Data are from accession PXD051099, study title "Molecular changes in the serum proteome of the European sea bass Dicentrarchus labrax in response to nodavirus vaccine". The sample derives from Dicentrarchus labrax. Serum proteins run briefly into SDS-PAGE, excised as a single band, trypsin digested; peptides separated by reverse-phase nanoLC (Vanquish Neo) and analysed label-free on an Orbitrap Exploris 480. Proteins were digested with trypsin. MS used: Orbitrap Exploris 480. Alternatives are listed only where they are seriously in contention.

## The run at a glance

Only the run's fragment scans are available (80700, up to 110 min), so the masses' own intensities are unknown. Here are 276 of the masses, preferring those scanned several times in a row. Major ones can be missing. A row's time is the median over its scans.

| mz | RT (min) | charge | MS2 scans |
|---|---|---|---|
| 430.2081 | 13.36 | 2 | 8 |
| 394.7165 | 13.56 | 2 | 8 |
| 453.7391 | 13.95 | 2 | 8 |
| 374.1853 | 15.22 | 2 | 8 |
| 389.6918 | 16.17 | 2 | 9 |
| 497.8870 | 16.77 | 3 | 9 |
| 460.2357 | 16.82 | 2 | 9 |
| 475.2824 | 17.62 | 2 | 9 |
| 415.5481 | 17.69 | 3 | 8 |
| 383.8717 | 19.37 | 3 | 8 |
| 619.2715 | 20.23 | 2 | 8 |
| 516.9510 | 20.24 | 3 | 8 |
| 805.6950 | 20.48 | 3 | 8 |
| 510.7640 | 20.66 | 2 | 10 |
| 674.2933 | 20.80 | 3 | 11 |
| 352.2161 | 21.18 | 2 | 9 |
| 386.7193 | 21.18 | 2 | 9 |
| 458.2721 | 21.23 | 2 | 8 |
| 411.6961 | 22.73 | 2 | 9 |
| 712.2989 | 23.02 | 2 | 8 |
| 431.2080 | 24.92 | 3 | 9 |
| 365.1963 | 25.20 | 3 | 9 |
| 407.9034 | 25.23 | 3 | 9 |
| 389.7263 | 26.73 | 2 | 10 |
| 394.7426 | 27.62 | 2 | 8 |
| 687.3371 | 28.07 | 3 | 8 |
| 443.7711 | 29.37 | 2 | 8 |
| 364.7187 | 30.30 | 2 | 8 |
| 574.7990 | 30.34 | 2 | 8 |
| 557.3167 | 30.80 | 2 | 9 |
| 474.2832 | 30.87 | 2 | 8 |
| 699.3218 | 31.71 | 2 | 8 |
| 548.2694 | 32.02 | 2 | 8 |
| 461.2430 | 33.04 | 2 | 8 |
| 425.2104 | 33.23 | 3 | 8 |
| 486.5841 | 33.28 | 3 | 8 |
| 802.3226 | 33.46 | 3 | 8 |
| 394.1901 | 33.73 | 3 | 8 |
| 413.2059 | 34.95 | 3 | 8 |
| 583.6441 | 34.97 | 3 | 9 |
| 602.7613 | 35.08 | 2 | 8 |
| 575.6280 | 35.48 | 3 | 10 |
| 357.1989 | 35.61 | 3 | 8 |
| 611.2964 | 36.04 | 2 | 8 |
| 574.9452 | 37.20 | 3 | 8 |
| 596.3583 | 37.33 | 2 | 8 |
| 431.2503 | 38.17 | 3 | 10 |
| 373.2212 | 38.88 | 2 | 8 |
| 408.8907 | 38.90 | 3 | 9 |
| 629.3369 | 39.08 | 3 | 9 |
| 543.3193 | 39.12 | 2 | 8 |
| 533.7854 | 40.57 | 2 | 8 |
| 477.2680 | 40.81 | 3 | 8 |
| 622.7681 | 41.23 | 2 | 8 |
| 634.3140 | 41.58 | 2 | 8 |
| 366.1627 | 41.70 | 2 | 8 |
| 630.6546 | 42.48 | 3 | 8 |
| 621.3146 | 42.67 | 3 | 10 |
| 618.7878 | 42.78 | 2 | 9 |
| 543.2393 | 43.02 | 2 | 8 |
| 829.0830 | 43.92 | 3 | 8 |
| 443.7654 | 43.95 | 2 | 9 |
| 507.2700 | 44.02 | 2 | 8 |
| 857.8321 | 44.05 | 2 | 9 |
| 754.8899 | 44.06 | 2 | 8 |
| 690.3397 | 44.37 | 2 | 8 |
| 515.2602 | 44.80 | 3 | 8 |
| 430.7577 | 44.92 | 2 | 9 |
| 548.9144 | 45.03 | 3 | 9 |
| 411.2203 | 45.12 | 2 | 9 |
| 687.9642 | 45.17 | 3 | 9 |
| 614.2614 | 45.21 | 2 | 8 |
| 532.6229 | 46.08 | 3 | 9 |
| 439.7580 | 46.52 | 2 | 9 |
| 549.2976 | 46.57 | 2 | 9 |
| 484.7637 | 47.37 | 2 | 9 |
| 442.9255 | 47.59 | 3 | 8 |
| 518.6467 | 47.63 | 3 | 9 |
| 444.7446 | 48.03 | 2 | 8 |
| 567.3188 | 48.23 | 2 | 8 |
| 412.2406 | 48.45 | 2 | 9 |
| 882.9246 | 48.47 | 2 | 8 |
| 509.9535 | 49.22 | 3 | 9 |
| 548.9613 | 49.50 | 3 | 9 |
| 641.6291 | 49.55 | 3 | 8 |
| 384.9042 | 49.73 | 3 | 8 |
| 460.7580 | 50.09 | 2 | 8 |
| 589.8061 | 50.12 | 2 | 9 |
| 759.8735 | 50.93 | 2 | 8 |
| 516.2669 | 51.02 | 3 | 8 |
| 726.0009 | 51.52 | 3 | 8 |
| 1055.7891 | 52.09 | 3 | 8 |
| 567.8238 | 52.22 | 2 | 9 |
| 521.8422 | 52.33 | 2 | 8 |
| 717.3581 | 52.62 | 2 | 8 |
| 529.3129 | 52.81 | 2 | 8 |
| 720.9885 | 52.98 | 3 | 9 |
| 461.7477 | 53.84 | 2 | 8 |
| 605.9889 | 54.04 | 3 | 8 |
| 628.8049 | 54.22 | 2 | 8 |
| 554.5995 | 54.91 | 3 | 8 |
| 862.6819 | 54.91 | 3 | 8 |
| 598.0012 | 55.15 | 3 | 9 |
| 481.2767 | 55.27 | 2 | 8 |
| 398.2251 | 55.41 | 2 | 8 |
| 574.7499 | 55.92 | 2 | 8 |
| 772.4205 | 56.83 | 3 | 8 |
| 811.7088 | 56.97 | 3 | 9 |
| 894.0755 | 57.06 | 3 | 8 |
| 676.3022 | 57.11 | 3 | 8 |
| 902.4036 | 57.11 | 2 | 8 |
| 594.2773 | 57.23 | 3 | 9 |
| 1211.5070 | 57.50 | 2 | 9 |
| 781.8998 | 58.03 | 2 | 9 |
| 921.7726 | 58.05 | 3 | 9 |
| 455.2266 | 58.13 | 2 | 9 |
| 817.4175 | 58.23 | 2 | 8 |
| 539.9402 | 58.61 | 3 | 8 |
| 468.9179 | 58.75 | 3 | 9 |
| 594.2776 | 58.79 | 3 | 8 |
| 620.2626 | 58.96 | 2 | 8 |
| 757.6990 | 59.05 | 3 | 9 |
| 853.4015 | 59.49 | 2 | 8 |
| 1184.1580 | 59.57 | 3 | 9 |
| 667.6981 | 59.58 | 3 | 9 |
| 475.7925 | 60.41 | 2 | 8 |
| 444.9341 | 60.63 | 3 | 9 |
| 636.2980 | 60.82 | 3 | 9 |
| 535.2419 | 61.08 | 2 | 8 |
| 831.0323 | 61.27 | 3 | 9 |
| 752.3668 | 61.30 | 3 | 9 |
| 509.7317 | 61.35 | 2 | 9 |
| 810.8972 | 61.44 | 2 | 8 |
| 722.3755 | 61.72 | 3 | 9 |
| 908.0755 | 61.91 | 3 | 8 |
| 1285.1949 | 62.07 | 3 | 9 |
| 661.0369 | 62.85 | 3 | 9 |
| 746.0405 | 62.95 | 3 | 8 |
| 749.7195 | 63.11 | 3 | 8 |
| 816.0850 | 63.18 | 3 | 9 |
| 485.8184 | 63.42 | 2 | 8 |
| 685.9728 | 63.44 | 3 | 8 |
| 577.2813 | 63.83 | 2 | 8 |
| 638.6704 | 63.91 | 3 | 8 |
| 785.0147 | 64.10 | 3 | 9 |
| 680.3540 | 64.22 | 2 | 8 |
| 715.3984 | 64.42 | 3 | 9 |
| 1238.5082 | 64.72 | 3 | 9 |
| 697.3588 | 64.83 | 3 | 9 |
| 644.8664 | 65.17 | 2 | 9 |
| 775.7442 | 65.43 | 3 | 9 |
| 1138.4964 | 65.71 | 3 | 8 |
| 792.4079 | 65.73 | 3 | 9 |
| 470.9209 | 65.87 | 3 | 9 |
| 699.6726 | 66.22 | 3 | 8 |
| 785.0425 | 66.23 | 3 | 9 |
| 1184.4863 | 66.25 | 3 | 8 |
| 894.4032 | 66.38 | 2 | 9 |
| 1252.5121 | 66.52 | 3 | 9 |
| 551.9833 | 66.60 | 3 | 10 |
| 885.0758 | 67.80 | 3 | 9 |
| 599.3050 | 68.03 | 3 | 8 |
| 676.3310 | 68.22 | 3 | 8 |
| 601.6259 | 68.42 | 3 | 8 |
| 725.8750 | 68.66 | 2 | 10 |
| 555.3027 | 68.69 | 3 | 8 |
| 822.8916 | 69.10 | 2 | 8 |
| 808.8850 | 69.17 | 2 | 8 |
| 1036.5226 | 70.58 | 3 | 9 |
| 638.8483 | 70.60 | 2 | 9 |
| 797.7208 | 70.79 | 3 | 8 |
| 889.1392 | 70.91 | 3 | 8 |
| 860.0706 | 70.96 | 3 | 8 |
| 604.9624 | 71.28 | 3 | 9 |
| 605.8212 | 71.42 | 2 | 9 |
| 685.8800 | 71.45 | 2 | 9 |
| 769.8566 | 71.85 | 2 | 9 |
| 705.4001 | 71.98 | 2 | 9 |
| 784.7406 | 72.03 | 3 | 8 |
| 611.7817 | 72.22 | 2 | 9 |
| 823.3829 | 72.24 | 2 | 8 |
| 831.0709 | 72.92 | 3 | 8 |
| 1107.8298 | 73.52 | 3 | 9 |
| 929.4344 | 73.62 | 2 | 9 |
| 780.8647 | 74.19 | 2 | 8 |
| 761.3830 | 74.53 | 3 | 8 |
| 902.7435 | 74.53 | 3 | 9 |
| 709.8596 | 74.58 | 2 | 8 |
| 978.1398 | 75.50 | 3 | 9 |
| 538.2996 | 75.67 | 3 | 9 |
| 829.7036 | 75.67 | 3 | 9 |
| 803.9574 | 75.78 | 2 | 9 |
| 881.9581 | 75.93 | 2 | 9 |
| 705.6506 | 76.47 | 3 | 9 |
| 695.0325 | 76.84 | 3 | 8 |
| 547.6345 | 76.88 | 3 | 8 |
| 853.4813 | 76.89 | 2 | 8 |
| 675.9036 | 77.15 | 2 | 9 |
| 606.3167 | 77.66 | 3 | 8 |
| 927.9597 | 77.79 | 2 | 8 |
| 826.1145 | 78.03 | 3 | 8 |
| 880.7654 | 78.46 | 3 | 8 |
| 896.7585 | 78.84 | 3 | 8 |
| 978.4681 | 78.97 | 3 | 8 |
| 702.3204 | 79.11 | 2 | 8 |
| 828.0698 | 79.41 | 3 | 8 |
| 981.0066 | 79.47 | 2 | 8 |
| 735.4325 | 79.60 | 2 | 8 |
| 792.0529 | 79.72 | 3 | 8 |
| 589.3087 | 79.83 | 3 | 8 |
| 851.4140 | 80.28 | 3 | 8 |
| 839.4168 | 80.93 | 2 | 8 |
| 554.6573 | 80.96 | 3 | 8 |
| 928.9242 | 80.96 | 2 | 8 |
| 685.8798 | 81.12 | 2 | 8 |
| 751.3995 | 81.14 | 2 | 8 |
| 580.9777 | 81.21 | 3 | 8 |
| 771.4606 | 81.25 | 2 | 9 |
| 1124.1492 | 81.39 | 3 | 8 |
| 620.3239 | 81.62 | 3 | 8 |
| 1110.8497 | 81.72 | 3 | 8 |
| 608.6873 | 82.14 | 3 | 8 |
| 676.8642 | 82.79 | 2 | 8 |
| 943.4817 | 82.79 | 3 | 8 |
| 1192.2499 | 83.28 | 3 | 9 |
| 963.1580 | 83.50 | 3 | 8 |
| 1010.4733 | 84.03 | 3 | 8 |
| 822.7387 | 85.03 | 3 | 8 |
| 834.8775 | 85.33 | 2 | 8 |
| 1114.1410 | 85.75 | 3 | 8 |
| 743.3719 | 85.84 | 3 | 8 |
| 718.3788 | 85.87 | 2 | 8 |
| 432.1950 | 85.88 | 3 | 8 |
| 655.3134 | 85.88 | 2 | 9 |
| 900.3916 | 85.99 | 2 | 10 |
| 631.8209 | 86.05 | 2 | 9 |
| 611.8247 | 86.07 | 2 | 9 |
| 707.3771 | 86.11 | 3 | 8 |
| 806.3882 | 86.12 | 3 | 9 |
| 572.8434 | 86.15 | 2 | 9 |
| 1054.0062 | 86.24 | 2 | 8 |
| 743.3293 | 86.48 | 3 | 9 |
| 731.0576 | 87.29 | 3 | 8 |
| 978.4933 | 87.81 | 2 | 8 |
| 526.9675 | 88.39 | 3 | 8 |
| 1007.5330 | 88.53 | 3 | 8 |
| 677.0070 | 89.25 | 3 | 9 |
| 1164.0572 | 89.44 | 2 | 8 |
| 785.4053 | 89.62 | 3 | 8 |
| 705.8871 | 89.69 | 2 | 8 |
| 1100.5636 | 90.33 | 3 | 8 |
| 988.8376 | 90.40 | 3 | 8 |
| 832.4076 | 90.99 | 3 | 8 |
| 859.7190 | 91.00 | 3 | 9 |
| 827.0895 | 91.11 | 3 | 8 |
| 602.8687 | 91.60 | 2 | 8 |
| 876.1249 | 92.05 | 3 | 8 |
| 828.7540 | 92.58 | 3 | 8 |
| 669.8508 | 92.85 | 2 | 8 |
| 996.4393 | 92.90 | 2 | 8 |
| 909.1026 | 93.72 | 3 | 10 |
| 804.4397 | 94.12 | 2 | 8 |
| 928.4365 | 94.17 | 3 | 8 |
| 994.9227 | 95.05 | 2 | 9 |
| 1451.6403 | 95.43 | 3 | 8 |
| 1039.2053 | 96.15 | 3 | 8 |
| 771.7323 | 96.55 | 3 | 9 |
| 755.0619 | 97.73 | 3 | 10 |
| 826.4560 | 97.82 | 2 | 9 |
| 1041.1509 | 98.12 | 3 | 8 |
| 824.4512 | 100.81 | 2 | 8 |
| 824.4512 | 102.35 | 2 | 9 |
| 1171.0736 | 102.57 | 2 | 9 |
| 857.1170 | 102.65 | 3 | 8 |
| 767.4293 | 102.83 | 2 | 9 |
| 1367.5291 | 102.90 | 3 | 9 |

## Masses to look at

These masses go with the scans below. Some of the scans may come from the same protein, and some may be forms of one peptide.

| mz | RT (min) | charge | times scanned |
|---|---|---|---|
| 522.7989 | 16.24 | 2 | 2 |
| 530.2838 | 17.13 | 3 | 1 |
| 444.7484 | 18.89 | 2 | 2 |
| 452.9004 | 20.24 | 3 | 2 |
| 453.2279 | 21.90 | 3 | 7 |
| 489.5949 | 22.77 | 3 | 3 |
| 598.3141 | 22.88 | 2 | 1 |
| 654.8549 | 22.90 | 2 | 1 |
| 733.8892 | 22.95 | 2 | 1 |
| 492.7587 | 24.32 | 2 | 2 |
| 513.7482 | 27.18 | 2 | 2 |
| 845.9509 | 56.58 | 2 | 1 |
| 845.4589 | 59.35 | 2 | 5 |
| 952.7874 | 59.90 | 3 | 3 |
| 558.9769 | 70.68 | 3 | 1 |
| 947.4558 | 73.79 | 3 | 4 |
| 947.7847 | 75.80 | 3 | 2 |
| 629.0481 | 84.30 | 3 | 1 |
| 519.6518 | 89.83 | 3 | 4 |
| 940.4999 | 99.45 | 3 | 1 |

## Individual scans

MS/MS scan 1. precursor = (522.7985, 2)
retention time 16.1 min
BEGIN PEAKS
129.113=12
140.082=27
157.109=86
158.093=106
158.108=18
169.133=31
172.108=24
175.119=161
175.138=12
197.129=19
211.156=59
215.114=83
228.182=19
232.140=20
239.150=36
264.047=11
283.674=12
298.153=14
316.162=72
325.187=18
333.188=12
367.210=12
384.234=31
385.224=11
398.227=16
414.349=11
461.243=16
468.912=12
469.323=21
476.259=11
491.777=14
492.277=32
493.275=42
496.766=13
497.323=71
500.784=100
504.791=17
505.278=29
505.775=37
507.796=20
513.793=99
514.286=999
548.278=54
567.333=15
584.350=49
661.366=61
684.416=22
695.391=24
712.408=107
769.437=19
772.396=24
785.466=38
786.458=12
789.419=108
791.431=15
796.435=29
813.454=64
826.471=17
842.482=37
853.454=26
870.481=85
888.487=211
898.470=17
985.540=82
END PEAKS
Match: RVQLSQTGR (firm)
Protein: Complement component 5 (A0A8P4K0Z8)
What each peak is: y1 175.119 | y2 232.140 | y3 333.188 | y4 461.243 | y5 548.278 | y6 661.366 | y7 789.419 | y8 888.487 | b3 384.234 | b4 497.323 | b5 584.350 | b6 712.408 | b7 813.454 | b8 870.481 | y1-H2O 157.109 | y1-NH3 158.093 | y2-NH3 215.114 | y3-NH3 316.162 | y7-NH3 772.396 | b2-NH3 239.150 | b3-NH3 367.210 | b5-NH3 567.333 | b5-H2O++ 283.674 | b6-NH3 695.391 | b7-NH3 796.435 | b7-H2O++ 398.227 | b8-NH3 853.454 | a1 129.113 | a2 228.182 | a4 469.323 | a6 684.416 | a7 785.466 | a8 842.482 | parent-H2O++ 513.793 | parent-NH3++ 514.286

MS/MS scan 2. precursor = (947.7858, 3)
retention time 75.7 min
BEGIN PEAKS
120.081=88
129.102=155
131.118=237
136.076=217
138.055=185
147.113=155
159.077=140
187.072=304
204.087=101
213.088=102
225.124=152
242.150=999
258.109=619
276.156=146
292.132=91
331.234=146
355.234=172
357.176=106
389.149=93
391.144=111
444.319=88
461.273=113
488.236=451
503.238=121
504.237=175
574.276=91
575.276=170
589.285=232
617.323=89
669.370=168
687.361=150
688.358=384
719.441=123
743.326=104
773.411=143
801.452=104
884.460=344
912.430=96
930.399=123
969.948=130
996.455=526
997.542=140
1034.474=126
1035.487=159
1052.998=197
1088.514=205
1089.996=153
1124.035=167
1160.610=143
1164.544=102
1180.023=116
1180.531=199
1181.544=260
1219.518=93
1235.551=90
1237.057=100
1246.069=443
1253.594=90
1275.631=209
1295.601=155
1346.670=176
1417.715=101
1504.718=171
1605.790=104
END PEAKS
Match: LQLQYQEN[+0.9840]SMTSAADYISQHASQVK (firm)
Protein: Complement component 5 (A0A8P4K0Z8)
What each peak is: y1 147.113 | y4 461.273 | y6 669.370 | y8 884.460 | y9 997.542 | y10 1160.610 | y11 1275.631 | y12 1346.670 | y13 1417.715 | y15 1605.790 | y17++ 912.430 | y18++ 969.948 | y19++ 1034.474 | y21++ 1180.023 | b2 242.150 | b3 355.234 | y1-H2O 129.102 | y20-NH3++ 1089.996 | y22-NH3++ 1235.551 | b2-NH3 225.124 | b10-NH3 1219.518 | int(AAD) 258.109 | imm(Y) 136.076 | y21++ iso1 1180.531

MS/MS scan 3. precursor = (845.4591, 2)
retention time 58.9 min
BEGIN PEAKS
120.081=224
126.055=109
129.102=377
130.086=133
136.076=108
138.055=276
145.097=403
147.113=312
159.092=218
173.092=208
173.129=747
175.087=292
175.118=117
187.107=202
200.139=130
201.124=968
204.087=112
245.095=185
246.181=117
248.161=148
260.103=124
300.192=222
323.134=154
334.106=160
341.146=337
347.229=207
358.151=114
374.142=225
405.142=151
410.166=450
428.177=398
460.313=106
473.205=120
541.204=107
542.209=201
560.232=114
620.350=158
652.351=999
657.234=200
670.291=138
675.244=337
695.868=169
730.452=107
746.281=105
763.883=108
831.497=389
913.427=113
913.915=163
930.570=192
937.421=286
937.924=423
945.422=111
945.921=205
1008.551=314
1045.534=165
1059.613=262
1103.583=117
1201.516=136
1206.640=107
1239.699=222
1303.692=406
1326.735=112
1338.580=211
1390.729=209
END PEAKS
Match: TVVSPM[+15.9949]EVTNGVITVK (firm)
Protein: Complement component 5 (A0A8P4K0Z8)
What each peak is: y1 147.113 | y2 246.181 | y3 347.229 | y4 460.313 | y7 730.452 | y8 831.497 | y9 930.570 | y10 1059.613 | y11 1206.640 | y12 1303.692 | y12++ 652.351 | y13 1390.729 | y13++ 695.868 | b2 201.124 | b3 300.192 | y1-H2O 129.102 | y1-NH3 130.086 | y12-CH4SO 1239.699 | y12-CH4SO++ 620.350 | y13-CH4SO 1326.735 | a2 173.129 | int(PM[+15.9949]EV) 473.205

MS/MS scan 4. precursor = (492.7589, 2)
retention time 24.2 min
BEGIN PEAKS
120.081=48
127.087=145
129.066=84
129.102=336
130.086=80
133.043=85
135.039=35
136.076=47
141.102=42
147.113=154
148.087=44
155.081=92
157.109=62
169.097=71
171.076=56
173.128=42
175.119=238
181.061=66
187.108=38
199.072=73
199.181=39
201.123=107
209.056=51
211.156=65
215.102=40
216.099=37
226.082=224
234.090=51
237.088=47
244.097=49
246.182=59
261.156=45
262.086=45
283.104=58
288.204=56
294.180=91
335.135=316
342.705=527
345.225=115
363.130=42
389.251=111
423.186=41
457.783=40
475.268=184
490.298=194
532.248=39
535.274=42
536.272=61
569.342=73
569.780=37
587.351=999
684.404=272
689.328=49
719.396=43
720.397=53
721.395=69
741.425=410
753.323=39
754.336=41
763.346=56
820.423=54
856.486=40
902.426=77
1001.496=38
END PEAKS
Match: ENGPPTTLR (firm)
Protein: Complement component 5 (A0A8P4K0Z8)
What each peak is: y1 175.119 | y2 288.204 | y3 389.251 | y4 490.298 | y5 587.351 | y5++ 294.180 | y6 684.404 | y6++ 342.705 | y7 741.425 | y1-H2O 157.109 | y5-H2O 569.342 | b2-H2O 226.082 | b3-H2O 283.104 | a2 216.099 | int(GP-CO) 127.087 | int(GP) 155.081

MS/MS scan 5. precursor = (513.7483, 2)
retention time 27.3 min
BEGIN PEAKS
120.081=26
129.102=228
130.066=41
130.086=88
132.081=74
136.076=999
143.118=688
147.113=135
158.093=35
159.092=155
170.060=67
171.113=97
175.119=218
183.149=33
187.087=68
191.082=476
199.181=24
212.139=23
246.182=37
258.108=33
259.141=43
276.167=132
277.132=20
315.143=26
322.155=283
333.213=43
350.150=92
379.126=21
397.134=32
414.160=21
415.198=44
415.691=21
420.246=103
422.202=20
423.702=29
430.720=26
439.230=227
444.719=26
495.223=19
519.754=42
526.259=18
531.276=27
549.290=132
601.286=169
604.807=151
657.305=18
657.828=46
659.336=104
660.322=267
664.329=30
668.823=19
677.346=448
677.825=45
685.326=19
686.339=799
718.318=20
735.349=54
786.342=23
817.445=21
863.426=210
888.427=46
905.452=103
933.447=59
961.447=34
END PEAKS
Match: YWQESSVK (firm)
Protein: Complement component 5 (A0A8P4K0Z8)
What each peak is: y1 147.113 | y2 246.182 | y3 333.213 | y4 420.246 | y5 549.290 | y6 677.346 | y7 863.426 | b2 350.150 | y1-H2O 129.102 | y1-NH3 130.086 | y5-H2O 531.276 | y6-H2O 659.336 | y6-NH3 660.322 | y7-NH3++ 423.702 | a2 322.155 | int(QE) 258.108 | int(WQ) 315.143 | imm(Y) 136.076 | imm(W) 159.092

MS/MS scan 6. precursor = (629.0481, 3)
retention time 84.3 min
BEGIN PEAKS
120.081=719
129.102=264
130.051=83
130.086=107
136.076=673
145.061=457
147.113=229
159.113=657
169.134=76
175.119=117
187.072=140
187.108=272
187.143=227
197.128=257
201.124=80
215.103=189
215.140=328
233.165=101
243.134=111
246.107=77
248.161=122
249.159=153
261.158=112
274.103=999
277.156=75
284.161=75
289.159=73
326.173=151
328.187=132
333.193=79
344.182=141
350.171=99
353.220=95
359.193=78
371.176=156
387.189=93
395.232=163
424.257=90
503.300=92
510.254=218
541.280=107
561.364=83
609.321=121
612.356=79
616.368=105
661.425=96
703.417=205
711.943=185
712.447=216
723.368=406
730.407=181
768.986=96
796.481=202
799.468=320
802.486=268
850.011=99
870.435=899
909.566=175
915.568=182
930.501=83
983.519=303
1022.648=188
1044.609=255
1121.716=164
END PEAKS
Match: SVYLTSIVLIALHKATR (firm)
Protein: Complement component 5 (A0A8P4K0Z8)
What each peak is: y1 175.119 | y5 612.356 | y7 796.481 | y8 909.566 | y9 1022.648 | y10 1121.716 | y10++ 561.364 | y12++ 661.425 | y13++ 711.943 | y15++ 850.011 | b2 187.108 | b3 350.171 | a2 159.113 | imm(Y) 136.076 | y13++ iso1 712.447

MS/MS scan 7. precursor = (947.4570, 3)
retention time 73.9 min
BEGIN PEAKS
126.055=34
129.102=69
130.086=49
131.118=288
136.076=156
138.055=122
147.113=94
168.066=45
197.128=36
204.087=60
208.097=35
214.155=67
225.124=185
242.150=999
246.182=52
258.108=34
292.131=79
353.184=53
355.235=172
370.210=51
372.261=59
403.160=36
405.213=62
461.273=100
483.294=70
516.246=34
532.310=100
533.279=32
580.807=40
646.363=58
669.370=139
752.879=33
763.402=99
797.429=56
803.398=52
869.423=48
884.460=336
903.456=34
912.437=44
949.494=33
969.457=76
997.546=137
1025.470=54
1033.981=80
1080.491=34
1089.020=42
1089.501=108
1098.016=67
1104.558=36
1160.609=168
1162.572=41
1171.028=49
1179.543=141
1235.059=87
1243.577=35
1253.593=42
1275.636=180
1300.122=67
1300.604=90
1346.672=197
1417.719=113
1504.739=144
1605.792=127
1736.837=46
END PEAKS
Against scan 2, the neutral mass is about 0.99 Da lighter. Recurring here: that scan's y8, y9, y10, y11, y12, y13, y15 and y17++. Moved by the same mass, divided by the ion's charge: scan 2's y18++ to 969.457, y19++ to 1033.981, y21++ to 1179.543.
Match: LQLQYQENSMTSAADYISQHASQVK (firm)
Protein: Complement component 5 (A0A8P4K0Z8)
What each peak is: y1 147.113 | y2 246.182 | y4 461.273 | y5 532.310 | y6 669.370 | y7 797.429 | y8 884.460 | y9 997.546 | y10 1160.609 | y10++ 580.807 | y11 1275.636 | y12 1346.672 | y13 1417.719 | y14 1504.739 | y14++ 752.879 | y15 1605.792 | y15++ 803.398 | y16 1736.837 | y17++ 912.437 | y18++ 969.457 | y19++ 1033.981 | y20++ 1098.016 | y21++ 1179.543 | y22++ 1243.577 | y23++ 1300.122 | b2 242.150 | b3 355.235 | b4 483.294 | b5 646.363 | b7 903.456 | y1-H2O 129.102 | y1-NH3 130.086 | y19-NH3++ 1025.470 | y20-NH3++ 1089.501 | y21-NH3++ 1171.028 | y22-NH3++ 1235.059 | b2-NH3 225.124 | a2 214.155 | int(QE) 258.108 | int(QY) 292.131 | int(QLQ) 370.210 | int(LQY) 405.213 | imm(Y) 136.076

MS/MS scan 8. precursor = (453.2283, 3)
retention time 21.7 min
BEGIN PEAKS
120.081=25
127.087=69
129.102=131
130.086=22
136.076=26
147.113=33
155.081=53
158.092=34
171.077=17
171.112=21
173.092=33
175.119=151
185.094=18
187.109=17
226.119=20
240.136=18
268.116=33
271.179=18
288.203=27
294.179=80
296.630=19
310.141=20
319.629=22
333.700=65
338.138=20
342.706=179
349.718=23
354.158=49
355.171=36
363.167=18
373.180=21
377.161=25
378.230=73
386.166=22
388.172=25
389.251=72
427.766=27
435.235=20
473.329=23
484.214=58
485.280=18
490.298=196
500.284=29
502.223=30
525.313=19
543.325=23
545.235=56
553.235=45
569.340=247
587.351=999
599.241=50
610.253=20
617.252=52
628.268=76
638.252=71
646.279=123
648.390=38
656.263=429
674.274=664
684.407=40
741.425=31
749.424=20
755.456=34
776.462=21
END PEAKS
Against scan 4, the neutral mass is about 373.16 Da heavier. The peaks in common include that scan's y2, y3, y4, y5, y5++, y6, y6++ and y7.
Match: ESREN[+0.9840]GPPTTLR (firm)
Protein: Complement component 5 (A0A8P4K0Z8)
What each peak is: y1 175.119 | y2 288.203 | y3 389.251 | y4 490.298 | y5 587.351 | y5++ 294.179 | y6 684.407 | y6++ 342.706 | y7 741.425 | b3 373.180 | b4 502.223 | b5 617.252 | b6 674.274 | b7++ 386.166 | y1-NH3 158.092 | y2-NH3 271.179 | y5-H2O 569.340 | y6-H2O++ 333.700 | b3-H2O 355.171 | b4-H2O 484.214 | b5-H2O 599.241 | b6-H2O 656.263 | b7-H2O++ 377.161 | a6 646.279 | int(GP-CO) 127.087 | int(GP) 155.081

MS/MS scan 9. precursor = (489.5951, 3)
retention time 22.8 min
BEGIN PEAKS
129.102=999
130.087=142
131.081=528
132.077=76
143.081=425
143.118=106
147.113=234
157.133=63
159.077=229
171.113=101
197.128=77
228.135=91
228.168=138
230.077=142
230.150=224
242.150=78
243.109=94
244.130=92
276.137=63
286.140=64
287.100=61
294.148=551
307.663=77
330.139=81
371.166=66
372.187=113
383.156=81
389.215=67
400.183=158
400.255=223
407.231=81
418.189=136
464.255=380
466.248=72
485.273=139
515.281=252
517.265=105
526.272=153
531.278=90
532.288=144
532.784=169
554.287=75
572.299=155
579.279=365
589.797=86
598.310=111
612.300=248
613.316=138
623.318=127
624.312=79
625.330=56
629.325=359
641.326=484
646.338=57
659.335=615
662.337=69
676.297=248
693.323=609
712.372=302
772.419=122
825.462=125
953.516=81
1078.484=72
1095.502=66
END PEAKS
Match: SALNQQISVHNQK (firm)
Protein: Complement component 5 (A0A8P4K0Z8)
What each peak is: y1 147.113 | y3 389.215 | y4 526.272 | y6 712.372 | y7 825.462 | y8 953.516 | y10++ 598.310 | b2 159.077 | y1-H2O 129.102 | y1-NH3 130.087 | y3-NH3 372.187 | y9-H2O++ 532.288 | y9-NH3++ 532.784 | y10-NH3++ 589.797 | y11-NH3++ 646.338 | b6-H2O 624.312 | b10-NH3++ 531.278 | a2 131.081 | int(NQQ) 371.166

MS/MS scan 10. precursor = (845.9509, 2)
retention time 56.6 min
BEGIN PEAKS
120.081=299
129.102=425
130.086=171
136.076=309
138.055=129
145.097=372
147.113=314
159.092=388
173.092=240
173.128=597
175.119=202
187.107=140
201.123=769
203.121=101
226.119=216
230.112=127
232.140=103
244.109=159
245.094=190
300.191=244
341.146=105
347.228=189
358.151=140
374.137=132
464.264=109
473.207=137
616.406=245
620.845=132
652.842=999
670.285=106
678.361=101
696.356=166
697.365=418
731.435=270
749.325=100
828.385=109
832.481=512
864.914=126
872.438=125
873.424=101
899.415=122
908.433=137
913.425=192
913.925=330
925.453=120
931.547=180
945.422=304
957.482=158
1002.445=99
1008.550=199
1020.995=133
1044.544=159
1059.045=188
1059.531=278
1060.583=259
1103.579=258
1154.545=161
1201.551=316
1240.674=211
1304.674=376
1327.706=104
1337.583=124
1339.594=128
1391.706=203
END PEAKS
Relative to scan 3, the neutral mass is about 0.98 Da heavier. Recurring here: scan 3's b2, b3, y1 and y3. Shifted by that mass: that scan's y7 to 731.435, y8 to 832.481, y9 to 931.547, y10 to 1060.583, y12 to 1304.674.
Match: TVVSPM[+15.9949]EVTN[+0.9840]GVITVK (good)
Protein: Complement component 5 (A0A8P4K0Z8)
What each peak is: y1 147.113 | y3 347.228 | y6 616.406 | y7 731.435 | y8 832.481 | y9 931.547 | y10 1060.583 | y12 1304.674 | y12++ 652.842 | y13 1391.706 | y13++ 696.356 | b2 201.123 | b3 300.191 | y1-H2O 129.102 | y1-NH3 130.086 | y12-CH4SO 1240.674 | y12-CH4SO++ 620.845 | y13-CH4SO 1327.706 | a2 173.128 | int(PM[+15.9949]E) 374.137 | int(PM[+15.9949]EV) 473.207

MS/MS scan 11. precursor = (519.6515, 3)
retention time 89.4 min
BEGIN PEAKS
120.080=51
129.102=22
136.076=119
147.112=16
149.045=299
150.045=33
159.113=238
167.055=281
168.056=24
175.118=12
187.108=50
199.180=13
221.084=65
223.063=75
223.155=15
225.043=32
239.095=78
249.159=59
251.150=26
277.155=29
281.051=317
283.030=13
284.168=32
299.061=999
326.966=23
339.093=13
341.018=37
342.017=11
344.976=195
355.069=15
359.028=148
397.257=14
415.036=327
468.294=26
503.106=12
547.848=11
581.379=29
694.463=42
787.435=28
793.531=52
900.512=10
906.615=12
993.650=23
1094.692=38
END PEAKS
Against scan 6, the neutral mass is about 328.19 Da lighter. Shared peaks include scan 6's b2. Moved by the same mass: that scan's y5 to 284.168 (y2 here), y7 to 468.294 (y4 here), y8 to 581.379 (y5 here), y9 to 694.463 (y6 here), y10 to 793.531 (y7 here).
Match: SVYLTSIVLIALHK (firm)
Protein: Complement component 5 (A0A8P4K0Z8)
What each peak is: y1 147.112 | y2 284.168 | y3 397.257 | y4 468.294 | y5 581.379 | y6 694.463 | y7 793.531 | y8 906.615 | y9 993.650 | y10 1094.692 | y10++ 547.848 | b2 187.108 | y1-H2O 129.102 | a2 159.113 | imm(Y) 136.076

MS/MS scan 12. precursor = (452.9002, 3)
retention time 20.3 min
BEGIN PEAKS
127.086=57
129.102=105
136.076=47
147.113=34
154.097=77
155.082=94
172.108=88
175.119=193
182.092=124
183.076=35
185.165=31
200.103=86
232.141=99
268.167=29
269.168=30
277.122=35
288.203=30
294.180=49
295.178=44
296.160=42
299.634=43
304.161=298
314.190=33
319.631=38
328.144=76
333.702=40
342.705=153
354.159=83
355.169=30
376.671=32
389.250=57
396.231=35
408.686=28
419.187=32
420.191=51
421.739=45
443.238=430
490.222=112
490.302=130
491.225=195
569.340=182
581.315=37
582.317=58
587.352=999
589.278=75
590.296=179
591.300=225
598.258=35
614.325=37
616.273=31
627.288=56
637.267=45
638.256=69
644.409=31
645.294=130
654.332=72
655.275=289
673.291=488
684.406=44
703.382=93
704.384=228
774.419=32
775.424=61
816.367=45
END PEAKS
Compared with scan 8, the neutral mass is about 0.98 Da lighter. Shared peaks include scan 8's y1, y2, y3, y4, y5, y5++, y6 and y6++. Shifted by that mass: scan 8's b5 to 616.273, b6 to 673.291.
Match: ESRENGPPTTLR (firm)
Protein: Complement component 5 (A0A8P4K0Z8)
What each peak is: y1 175.119 | y2 288.203 | y3 389.250 | y4 490.302 | y5 587.352 | y5++ 294.180 | y6 684.406 | y6++ 342.705 | y11++ 614.325 | b5 616.273 | b6 673.291 | y5-H2O 569.340 | y6-H2O++ 333.702 | b3-H2O 355.169 | b5-H2O 598.258 | b5-H2O++ 299.634 | b6-H2O 655.275 | b6-H2O++ 328.144 | b7-H2O++ 376.671 | a6 645.294 | int(GP-CO) 127.086 | int(GP) 155.082 | int(PPT) 296.160

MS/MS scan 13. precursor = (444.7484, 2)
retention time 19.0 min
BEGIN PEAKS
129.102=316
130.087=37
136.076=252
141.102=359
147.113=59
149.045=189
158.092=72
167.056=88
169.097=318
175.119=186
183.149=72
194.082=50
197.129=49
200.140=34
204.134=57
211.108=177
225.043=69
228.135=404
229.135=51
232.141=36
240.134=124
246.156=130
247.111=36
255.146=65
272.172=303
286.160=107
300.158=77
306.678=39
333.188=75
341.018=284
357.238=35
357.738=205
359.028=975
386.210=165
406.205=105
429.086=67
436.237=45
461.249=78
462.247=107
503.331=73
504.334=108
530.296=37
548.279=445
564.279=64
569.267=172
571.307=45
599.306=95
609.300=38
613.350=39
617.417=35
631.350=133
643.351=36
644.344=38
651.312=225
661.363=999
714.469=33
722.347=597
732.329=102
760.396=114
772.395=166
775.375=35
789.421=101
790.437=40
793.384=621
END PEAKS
Compared with scan 1, the neutral mass is about 156.10 Da lighter. The peaks in common include that scan's y1, y2, y3, y4, y5, y6 and y7. Shifted by that mass: that scan's b3 to 228.135 (b2 here).
Match: VQLSQTGR (firm)
Protein: Complement component 5 (A0A8P4K0Z8)
What each peak is: y1 175.119 | y2 232.141 | y3 333.188 | y4 461.249 | y5 548.279 | y6 661.363 | y7 789.421 | b2 228.135 | y1-NH3 158.092 | y6-H2O 643.351 | y7-NH3 772.395 | y7-H2O++ 386.210 | b2-NH3 211.108 | a2 200.140 | parent-NH3++ 436.237
Apparently also in the isolation window: RFGTHYYSSGR, charge 3, m/z 444.21; its peaks: y4 406.205 | b4 462.247 | y5 569.267 | b5 599.306 | y6 732.329

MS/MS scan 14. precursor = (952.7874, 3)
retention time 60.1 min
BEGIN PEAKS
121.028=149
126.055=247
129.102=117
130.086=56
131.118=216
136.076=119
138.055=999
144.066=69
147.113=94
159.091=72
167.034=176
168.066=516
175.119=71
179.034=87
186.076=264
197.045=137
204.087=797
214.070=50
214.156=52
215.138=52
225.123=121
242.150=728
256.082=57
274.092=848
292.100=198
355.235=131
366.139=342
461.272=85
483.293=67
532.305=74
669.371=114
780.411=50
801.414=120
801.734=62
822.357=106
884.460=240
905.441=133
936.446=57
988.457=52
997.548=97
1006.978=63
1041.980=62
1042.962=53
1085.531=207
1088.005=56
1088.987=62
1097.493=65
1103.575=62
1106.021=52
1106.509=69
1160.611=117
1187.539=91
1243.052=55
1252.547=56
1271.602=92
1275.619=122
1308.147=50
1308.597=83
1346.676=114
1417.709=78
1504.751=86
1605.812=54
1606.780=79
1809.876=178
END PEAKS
Relative to scan 7, the neutral mass is about 15.99 Da heavier. Recurring here: scan 7's y8, y9, y10, y11, y12, y13, y14 and y15. Shifted by that mass, divided by the ion's charge: scan 7's y19++ to 1041.980, y20++ to 1106.021, y21++ to 1187.539.
Match: LQLQYQENSM[+15.9949]TSAADYISQHASQVK (firm)
Protein: Complement component 5 (A0A8P4K0Z8)
What each peak is: y1 147.113 | y4 461.272 | y5 532.305 | y6 669.371 | y8 884.460 | y9 997.548 | y10 1160.611 | y11 1275.619 | y12 1346.676 | y13 1417.709 | y14 1504.751 | y15 1605.812 | y19++ 1041.980 | y20++ 1106.021 | y21++ 1187.539 | b2 242.150 | b3 355.235 | b4 483.293 | y1-H2O 129.102 | y1-NH3 130.086 | y7-NH3 780.411 | y20-NH3++ 1097.493 | y22-NH3++ 1243.052 | b2-NH3 225.123 | a2 214.156 | imm(Y) 136.076

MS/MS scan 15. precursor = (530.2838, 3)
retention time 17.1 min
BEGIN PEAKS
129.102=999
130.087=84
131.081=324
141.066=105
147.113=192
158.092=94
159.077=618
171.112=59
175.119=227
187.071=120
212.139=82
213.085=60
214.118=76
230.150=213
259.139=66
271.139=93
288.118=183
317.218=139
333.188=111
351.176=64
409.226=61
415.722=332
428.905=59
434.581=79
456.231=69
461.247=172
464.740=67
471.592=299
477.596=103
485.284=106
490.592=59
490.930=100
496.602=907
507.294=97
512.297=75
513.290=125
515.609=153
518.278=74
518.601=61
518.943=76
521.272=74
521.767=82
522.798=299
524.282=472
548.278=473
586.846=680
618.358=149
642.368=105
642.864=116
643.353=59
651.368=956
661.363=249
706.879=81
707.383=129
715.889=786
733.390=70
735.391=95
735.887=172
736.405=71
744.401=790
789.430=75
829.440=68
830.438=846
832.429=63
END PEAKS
Compared with scan 1, the neutral mass is about 544.25 Da heavier. The peaks in common include scan 1's y1, y3, y4, y5 and y6.
Match: TGEEKRVQLSQTGR (firm)
Protein: Complement component 5 (A0A8P4K0Z8)
What each peak is: y1 175.119 | y3 333.188 | y4 461.247 | y5 548.278 | y6 661.363 | y9++ 522.798 | y10++ 586.846 | y11++ 651.368 | y11+++ 434.581 | y12++ 715.889 | y12+++ 477.596 | y13++ 744.401 | y13+++ 496.602 | b2 159.077 | b3 288.118 | y1-NH3 158.092 | y6-H2O 643.353 | y11-H2O++ 642.368 | y12-H2O++ 706.879 | y13-H2O++ 735.391 | y13-NH3++ 735.887 | b2-H2O 141.066 | b8-NH3++ 456.231 | a2 131.081 | parent-H2O+++ 524.282 | int(GE) 187.071 | y11-H2O++ iso1 642.864 | y12-H2O++ iso1 707.383

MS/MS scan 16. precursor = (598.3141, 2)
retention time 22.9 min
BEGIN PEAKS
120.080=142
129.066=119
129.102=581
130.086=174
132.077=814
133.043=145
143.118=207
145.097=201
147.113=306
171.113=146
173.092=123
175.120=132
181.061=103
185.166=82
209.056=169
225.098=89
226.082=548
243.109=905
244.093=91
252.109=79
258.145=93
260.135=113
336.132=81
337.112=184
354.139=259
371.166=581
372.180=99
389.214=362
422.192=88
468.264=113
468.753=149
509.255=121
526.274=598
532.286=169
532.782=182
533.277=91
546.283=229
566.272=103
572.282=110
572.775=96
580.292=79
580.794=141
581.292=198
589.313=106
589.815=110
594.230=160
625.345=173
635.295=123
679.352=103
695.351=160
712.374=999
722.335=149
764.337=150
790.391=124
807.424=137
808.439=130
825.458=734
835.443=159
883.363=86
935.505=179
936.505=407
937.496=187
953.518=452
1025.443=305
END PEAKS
Relative to scan 9, the neutral mass is about 271.15 Da lighter. Recurring here: scan 9's y1, y3, y4, y6, y7 and y8.
Match: NQQISVHNQK (firm)
Protein: Complement component 5 (A0A8P4K0Z8)
What each peak is: y1 147.113 | y3 389.214 | y4 526.274 | y5 625.345 | y6 712.374 | y7 825.458 | y8 953.518 | b2 243.109 | b3 371.166 | y1-H2O 129.102 | y1-NH3 130.086 | y2-NH3 258.145 | y6-NH3 695.351 | y7-NH3 808.439 | y8-H2O 935.505 | y8-NH3++ 468.753 | y9-H2O++ 532.286 | y9-NH3++ 532.782 | b2-H2O 225.098 | b2-NH3 226.082 | b3-NH3 354.139 | b7-NH3 790.391 | parent-H2O++ 589.313 | int(HN) 252.109 | parent-H2O++ iso1 589.815

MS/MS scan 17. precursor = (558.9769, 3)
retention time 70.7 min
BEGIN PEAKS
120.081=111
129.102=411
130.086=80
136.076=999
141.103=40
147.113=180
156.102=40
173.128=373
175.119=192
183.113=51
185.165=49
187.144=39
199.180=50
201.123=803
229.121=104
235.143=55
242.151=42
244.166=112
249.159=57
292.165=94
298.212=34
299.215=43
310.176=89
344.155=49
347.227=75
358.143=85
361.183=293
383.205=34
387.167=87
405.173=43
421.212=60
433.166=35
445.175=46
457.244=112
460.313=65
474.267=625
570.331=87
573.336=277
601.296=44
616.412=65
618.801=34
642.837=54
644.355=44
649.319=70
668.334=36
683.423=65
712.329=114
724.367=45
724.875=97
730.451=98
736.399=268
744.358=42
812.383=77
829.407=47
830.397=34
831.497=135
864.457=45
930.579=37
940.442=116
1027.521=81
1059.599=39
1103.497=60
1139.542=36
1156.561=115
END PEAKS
Match: TVVSPMEVTNGVITVK with an M+1 precursor (firm)
Protein: Complement component 5 (A0A8P4K0Z8)
What each peak is: y1 147.113 | y3 347.227 | y4 460.313 | y6 616.412 | y7 730.451 | y8 831.497 | y9 930.579 | y10 1059.599 | y12++ 644.355 | b2 201.123 | b7 744.358 | y1-H2O 129.102 | y1-NH3 130.086 | b2-H2O 183.113 | a2 173.128 | int(PME) 358.143 | int(SPME) 445.175

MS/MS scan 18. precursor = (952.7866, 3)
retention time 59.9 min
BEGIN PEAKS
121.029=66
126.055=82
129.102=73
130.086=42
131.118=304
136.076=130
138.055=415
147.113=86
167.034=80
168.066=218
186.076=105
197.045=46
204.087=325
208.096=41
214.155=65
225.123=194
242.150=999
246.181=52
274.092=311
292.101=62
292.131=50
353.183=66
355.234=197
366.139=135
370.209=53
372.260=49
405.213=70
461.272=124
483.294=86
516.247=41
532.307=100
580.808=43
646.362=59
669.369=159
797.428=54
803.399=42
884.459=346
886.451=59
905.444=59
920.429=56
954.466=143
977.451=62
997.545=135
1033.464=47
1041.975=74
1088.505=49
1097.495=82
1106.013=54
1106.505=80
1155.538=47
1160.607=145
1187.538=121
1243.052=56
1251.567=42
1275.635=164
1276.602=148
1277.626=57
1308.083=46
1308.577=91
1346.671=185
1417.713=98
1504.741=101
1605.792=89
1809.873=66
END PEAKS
Same precursor as scan 14 and at about the same time. Shared peaks include scan 14's y11, y12, y13, y14, y15, y19++, y20++ and y21++.
Match: LQLQYQENSM[+15.9949]TSAADYISQHASQVK (firm)
Protein: Complement component 5 (A0A8P4K0Z8)
What each peak is: y1 147.113 | y2 246.181 | y4 461.272 | y5 532.307 | y6 669.369 | y7 797.428 | y8 884.459 | y9 997.545 | y10 1160.607 | y10++ 580.808 | y11 1275.635 | y12 1346.671 | y13 1417.713 | y14 1504.741 | y15 1605.792 | y15++ 803.399 | y17++ 920.429 | y18++ 977.451 | y19++ 1041.975 | y20++ 1106.013 | y21++ 1187.538 | b2 242.150 | b3 355.234 | b4 483.294 | b5 646.362 | b10 1251.567 | y1-H2O 129.102 | y1-NH3 130.086 | y19-NH3++ 1033.464 | y20-NH3++ 1097.495 | y21-CH4SO++ 1155.538 | y22-NH3++ 1243.052 | b2-NH3 225.123 | a2 214.155 | int(QY) 292.131 | int(QLQ) 370.209 | int(LQY) 405.213 | imm(Y) 136.076 | y20++ iso1 1106.505

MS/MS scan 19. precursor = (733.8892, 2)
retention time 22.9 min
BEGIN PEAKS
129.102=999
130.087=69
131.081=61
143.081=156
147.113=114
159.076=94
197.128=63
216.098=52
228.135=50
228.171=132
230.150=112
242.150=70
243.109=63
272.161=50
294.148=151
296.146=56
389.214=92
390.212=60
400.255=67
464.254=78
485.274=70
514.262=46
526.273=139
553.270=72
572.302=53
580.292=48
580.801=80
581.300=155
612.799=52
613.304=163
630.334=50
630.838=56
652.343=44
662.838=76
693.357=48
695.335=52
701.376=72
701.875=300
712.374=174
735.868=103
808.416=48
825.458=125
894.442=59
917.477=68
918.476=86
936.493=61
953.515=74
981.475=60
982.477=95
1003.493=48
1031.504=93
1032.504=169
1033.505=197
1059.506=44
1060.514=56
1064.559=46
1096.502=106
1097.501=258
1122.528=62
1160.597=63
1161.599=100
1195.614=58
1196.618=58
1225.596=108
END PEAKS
The same neutral mass as scan 9, in a different charge state and at about the same time. Shared peaks include scan 9's b2, y1, y3, y4, y6, y7 and y8.
Match: SALNQQISVHNQK (firm)
Protein: Complement component 5 (A0A8P4K0Z8)
What each peak is: y1 147.113 | y3 389.214 | y4 526.273 | y6 712.374 | y7 825.458 | y8 953.515 | y10 1195.614 | b2 159.076 | b3 272.161 | b5 514.262 | y1-H2O 129.102 | y1-NH3 130.087 | y8-NH3 936.493 | a2 131.081 | y10 iso1 1196.618

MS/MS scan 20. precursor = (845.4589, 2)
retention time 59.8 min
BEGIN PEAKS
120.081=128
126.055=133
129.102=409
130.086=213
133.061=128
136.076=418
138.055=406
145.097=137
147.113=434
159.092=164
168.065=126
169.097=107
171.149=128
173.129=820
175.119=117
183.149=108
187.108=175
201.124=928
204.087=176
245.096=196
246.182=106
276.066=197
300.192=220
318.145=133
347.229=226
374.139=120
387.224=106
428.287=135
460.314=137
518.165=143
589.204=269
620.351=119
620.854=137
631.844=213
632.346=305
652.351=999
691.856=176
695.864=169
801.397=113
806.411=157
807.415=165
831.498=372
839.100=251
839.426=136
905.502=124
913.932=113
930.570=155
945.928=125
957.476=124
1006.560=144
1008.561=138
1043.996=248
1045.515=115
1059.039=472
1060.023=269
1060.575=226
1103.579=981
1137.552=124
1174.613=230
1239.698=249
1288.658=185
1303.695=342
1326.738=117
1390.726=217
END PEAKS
Same precursor as scan 3. Shared peaks include that scan's y3, y4, y8, y9, y12, y12++, y13 and y13++.
Match: TVVSPM[+15.9949]EVTNGVITVK (firm)
Protein: Complement component 5 (A0A8P4K0Z8)
What each peak is: y1 147.113 | y2 246.182 | y3 347.229 | y4 460.314 | y8 831.498 | y9 930.570 | y12 1303.695 | y12++ 652.351 | y13 1390.726 | y13++ 695.864 | b2 201.124 | b3 300.192 | b4 387.224 | y1-H2O 129.102 | y1-NH3 130.086 | y12-CH4SO 1239.698 | y12-CH4SO++ 620.351 | a2 173.129 | int(PM[+15.9949]E) 374.139 | y12-CH4SO++ iso1 620.854

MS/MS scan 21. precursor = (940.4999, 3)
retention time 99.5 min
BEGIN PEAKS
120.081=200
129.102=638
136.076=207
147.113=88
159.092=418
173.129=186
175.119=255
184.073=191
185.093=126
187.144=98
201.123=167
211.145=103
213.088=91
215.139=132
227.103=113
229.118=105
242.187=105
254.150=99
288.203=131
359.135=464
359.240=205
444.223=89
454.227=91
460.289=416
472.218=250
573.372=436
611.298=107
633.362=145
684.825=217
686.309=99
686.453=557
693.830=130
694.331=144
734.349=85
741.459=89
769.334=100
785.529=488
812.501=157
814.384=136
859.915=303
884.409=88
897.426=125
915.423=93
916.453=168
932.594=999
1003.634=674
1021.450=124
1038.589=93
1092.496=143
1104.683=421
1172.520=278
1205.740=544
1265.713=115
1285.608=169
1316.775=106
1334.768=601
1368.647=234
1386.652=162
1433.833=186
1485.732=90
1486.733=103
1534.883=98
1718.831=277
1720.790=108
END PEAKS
Match: GDWIKPDESSGLTVETTAFVLLTALR (firm)
Protein: Complement component 5 (A0A8P4K0Z8)
What each peak is: y1 175.119 | y2 288.203 | y3 359.240 | y4 460.289 | y5 573.372 | y6 686.453 | y7 785.529 | y8 932.594 | y9 1003.634 | y10 1104.683 | y11 1205.740 | y12 1334.768 | y13 1433.833 | y14 1534.883 | b3 359.135 | b4 472.218 | b11 1172.520 | b12 1285.608 | b13 1386.652 | b13++ 693.830 | b14 1485.732 | b13-H2O 1368.647 | b13-H2O++ 684.825 | a4 444.223 | int(TV-CO) 173.129 | int(PD-CO) 185.093 | int(LT-CO) 187.144 | int(TV) 201.123 | int(PD) 213.088 | int(LT) 215.139 | int(VE) 229.118 | int(IK) 242.187 | imm(F) 120.081 | imm(W) 159.092 | b13++ iso1 694.331 | b14 iso1 1486.733

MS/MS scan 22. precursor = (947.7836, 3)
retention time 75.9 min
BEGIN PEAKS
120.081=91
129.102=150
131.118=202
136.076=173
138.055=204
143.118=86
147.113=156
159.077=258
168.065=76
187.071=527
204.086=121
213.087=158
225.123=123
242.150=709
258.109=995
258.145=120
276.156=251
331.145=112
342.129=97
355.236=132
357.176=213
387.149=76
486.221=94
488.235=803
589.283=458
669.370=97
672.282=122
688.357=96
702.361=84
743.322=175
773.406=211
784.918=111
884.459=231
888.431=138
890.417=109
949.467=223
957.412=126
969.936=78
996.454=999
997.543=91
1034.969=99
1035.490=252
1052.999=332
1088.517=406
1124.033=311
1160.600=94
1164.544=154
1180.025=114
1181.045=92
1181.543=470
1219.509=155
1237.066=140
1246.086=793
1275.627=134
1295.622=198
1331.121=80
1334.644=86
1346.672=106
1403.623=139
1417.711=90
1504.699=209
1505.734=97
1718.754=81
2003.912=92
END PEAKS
The same precursor as scan 2 and at about the same time. Shared peaks include scan 2's y8, y9, y10, y11, y12, y13, y18++ and y21++.
Match: LQLQYQEN[+0.9840]SMTSAADYISQHASQVK (fair); alternatively LQLQYQ[+0.9840]ENSMTSAADYISQHASQVK (speculative)
Same sequence; the site is what is uncertain.
Protein: Complement component 5 (A0A8P4K0Z8), if the peptide is right
What each peak is under the best match: y1 147.113 | y6 669.370 | y8 884.459 | y9 997.543 | y10 1160.600 | y11 1275.627 | y12 1346.672 | y13 1417.711 | y18++ 969.936 | y21++ 1180.025 | b2 242.150 | b3 355.236 | y1-H2O 129.102 | y5-NH3++ 258.145 | b2-NH3 225.123 | b10-NH3 1219.509 | imm(Y) 136.076

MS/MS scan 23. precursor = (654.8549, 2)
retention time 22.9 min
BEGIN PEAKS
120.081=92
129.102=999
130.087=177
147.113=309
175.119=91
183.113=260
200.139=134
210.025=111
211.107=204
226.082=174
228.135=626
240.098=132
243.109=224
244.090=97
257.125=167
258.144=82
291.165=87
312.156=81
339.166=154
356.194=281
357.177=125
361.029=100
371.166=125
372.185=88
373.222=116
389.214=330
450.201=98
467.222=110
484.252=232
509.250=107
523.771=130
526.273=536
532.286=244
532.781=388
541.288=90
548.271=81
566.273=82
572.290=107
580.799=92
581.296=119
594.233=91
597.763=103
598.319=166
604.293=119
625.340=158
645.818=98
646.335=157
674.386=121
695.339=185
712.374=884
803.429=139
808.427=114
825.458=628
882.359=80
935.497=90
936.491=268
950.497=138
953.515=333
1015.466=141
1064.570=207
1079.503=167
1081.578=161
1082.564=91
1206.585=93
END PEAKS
Compared with scan 16, the neutral mass is about 113.08 Da heavier. Shared peaks include scan 16's y1, y3, y4, y5, y6, y7 and y8. Shifted by that mass: that scan's b2 to 356.194 (b3 here), b3 to 484.252 (b4 here).
Match: LNQQISVHNQK (firm)
Protein: Complement component 5 (A0A8P4K0Z8)
What each peak is: y1 147.113 | y3 389.214 | y4 526.273 | y5 625.340 | y6 712.374 | y7 825.458 | y8 953.515 | y9 1081.578 | y9++ 541.288 | b2 228.135 | b3 356.194 | b4 484.252 | y1-H2O 129.102 | y1-NH3 130.087 | y2-NH3 258.144 | y3-NH3 372.185 | y4-NH3 509.250 | y7-NH3 808.427 | y8-NH3 936.491 | y9-H2O++ 532.286 | y9-NH3++ 532.781 | b2-NH3 211.107 | b3-NH3 339.166 | b4-NH3 467.222 | a2 200.139 | int(NQ) 243.109 | int(QQ) 257.125 | int(NQQ) 371.166

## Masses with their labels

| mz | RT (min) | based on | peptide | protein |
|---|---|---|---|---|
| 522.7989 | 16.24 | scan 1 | RVQLSQTGR | Complement component 5 (A0A8P4K0Z8) |
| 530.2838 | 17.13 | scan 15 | TGEEKRVQLSQTGR | Complement component 5 (A0A8P4K0Z8) |
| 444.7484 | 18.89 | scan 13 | VQLSQTGR | Complement component 5 (A0A8P4K0Z8) |
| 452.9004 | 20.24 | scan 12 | ESRENGPPTTLR | Complement component 5 (A0A8P4K0Z8) |
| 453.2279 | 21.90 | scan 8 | ESREN[+0.9840]GPPTTLR | Complement component 5 (A0A8P4K0Z8) |
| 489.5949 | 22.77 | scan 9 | SALNQQISVHNQK | Complement component 5 (A0A8P4K0Z8) |
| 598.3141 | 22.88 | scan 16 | NQQISVHNQK | Complement component 5 (A0A8P4K0Z8) |
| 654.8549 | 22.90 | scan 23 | LNQQISVHNQK | Complement component 5 (A0A8P4K0Z8) |
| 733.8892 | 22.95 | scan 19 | SALNQQISVHNQK | Complement component 5 (A0A8P4K0Z8) |
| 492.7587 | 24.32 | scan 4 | ENGPPTTLR | Complement component 5 (A0A8P4K0Z8) |
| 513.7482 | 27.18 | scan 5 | YWQESSVK | Complement component 5 (A0A8P4K0Z8) |
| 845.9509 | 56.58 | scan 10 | TVVSPM[+15.9949]EVTN[+0.9840]GVITVK | Complement component 5 (A0A8P4K0Z8) |
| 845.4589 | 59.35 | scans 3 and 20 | TVVSPM[+15.9949]EVTNGVITVK | Complement component 5 (A0A8P4K0Z8) |
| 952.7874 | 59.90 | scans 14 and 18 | LQLQYQENSM[+15.9949]TSAADYISQHASQVK | Complement component 5 (A0A8P4K0Z8) |
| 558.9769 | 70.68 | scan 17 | TVVSPMEVTNGVITVK with an M+1 precursor | Complement component 5 (A0A8P4K0Z8) |
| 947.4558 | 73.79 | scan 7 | LQLQYQENSMTSAADYISQHASQVK | Complement component 5 (A0A8P4K0Z8) |
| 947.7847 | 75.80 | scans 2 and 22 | LQLQYQEN[+0.9840]SMTSAADYISQHASQVK | Complement component 5 (A0A8P4K0Z8) |
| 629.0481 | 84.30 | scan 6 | SVYLTSIVLIALHKATR | Complement component 5 (A0A8P4K0Z8) |
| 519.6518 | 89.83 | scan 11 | SVYLTSIVLIALHK | Complement component 5 (A0A8P4K0Z8) |
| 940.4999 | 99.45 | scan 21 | GDWIKPDESSGLTVETTAFVLLTALR | Complement component 5 (A0A8P4K0Z8) |

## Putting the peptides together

- Scans 1, 2, 3, 4, 5, 6, 7, 8, 9, 10, 11, 12, 13, 14, 15, 16, 17, 18, 19, 20, 21 and 23: 14 peptides of Complement component 5 (A0A8P4K0Z8). These scans cover residues 1190-1206, 1212-1236, 1268-1313 and 1360-1402 of its 1730 residues. Scan 22 may belong here too.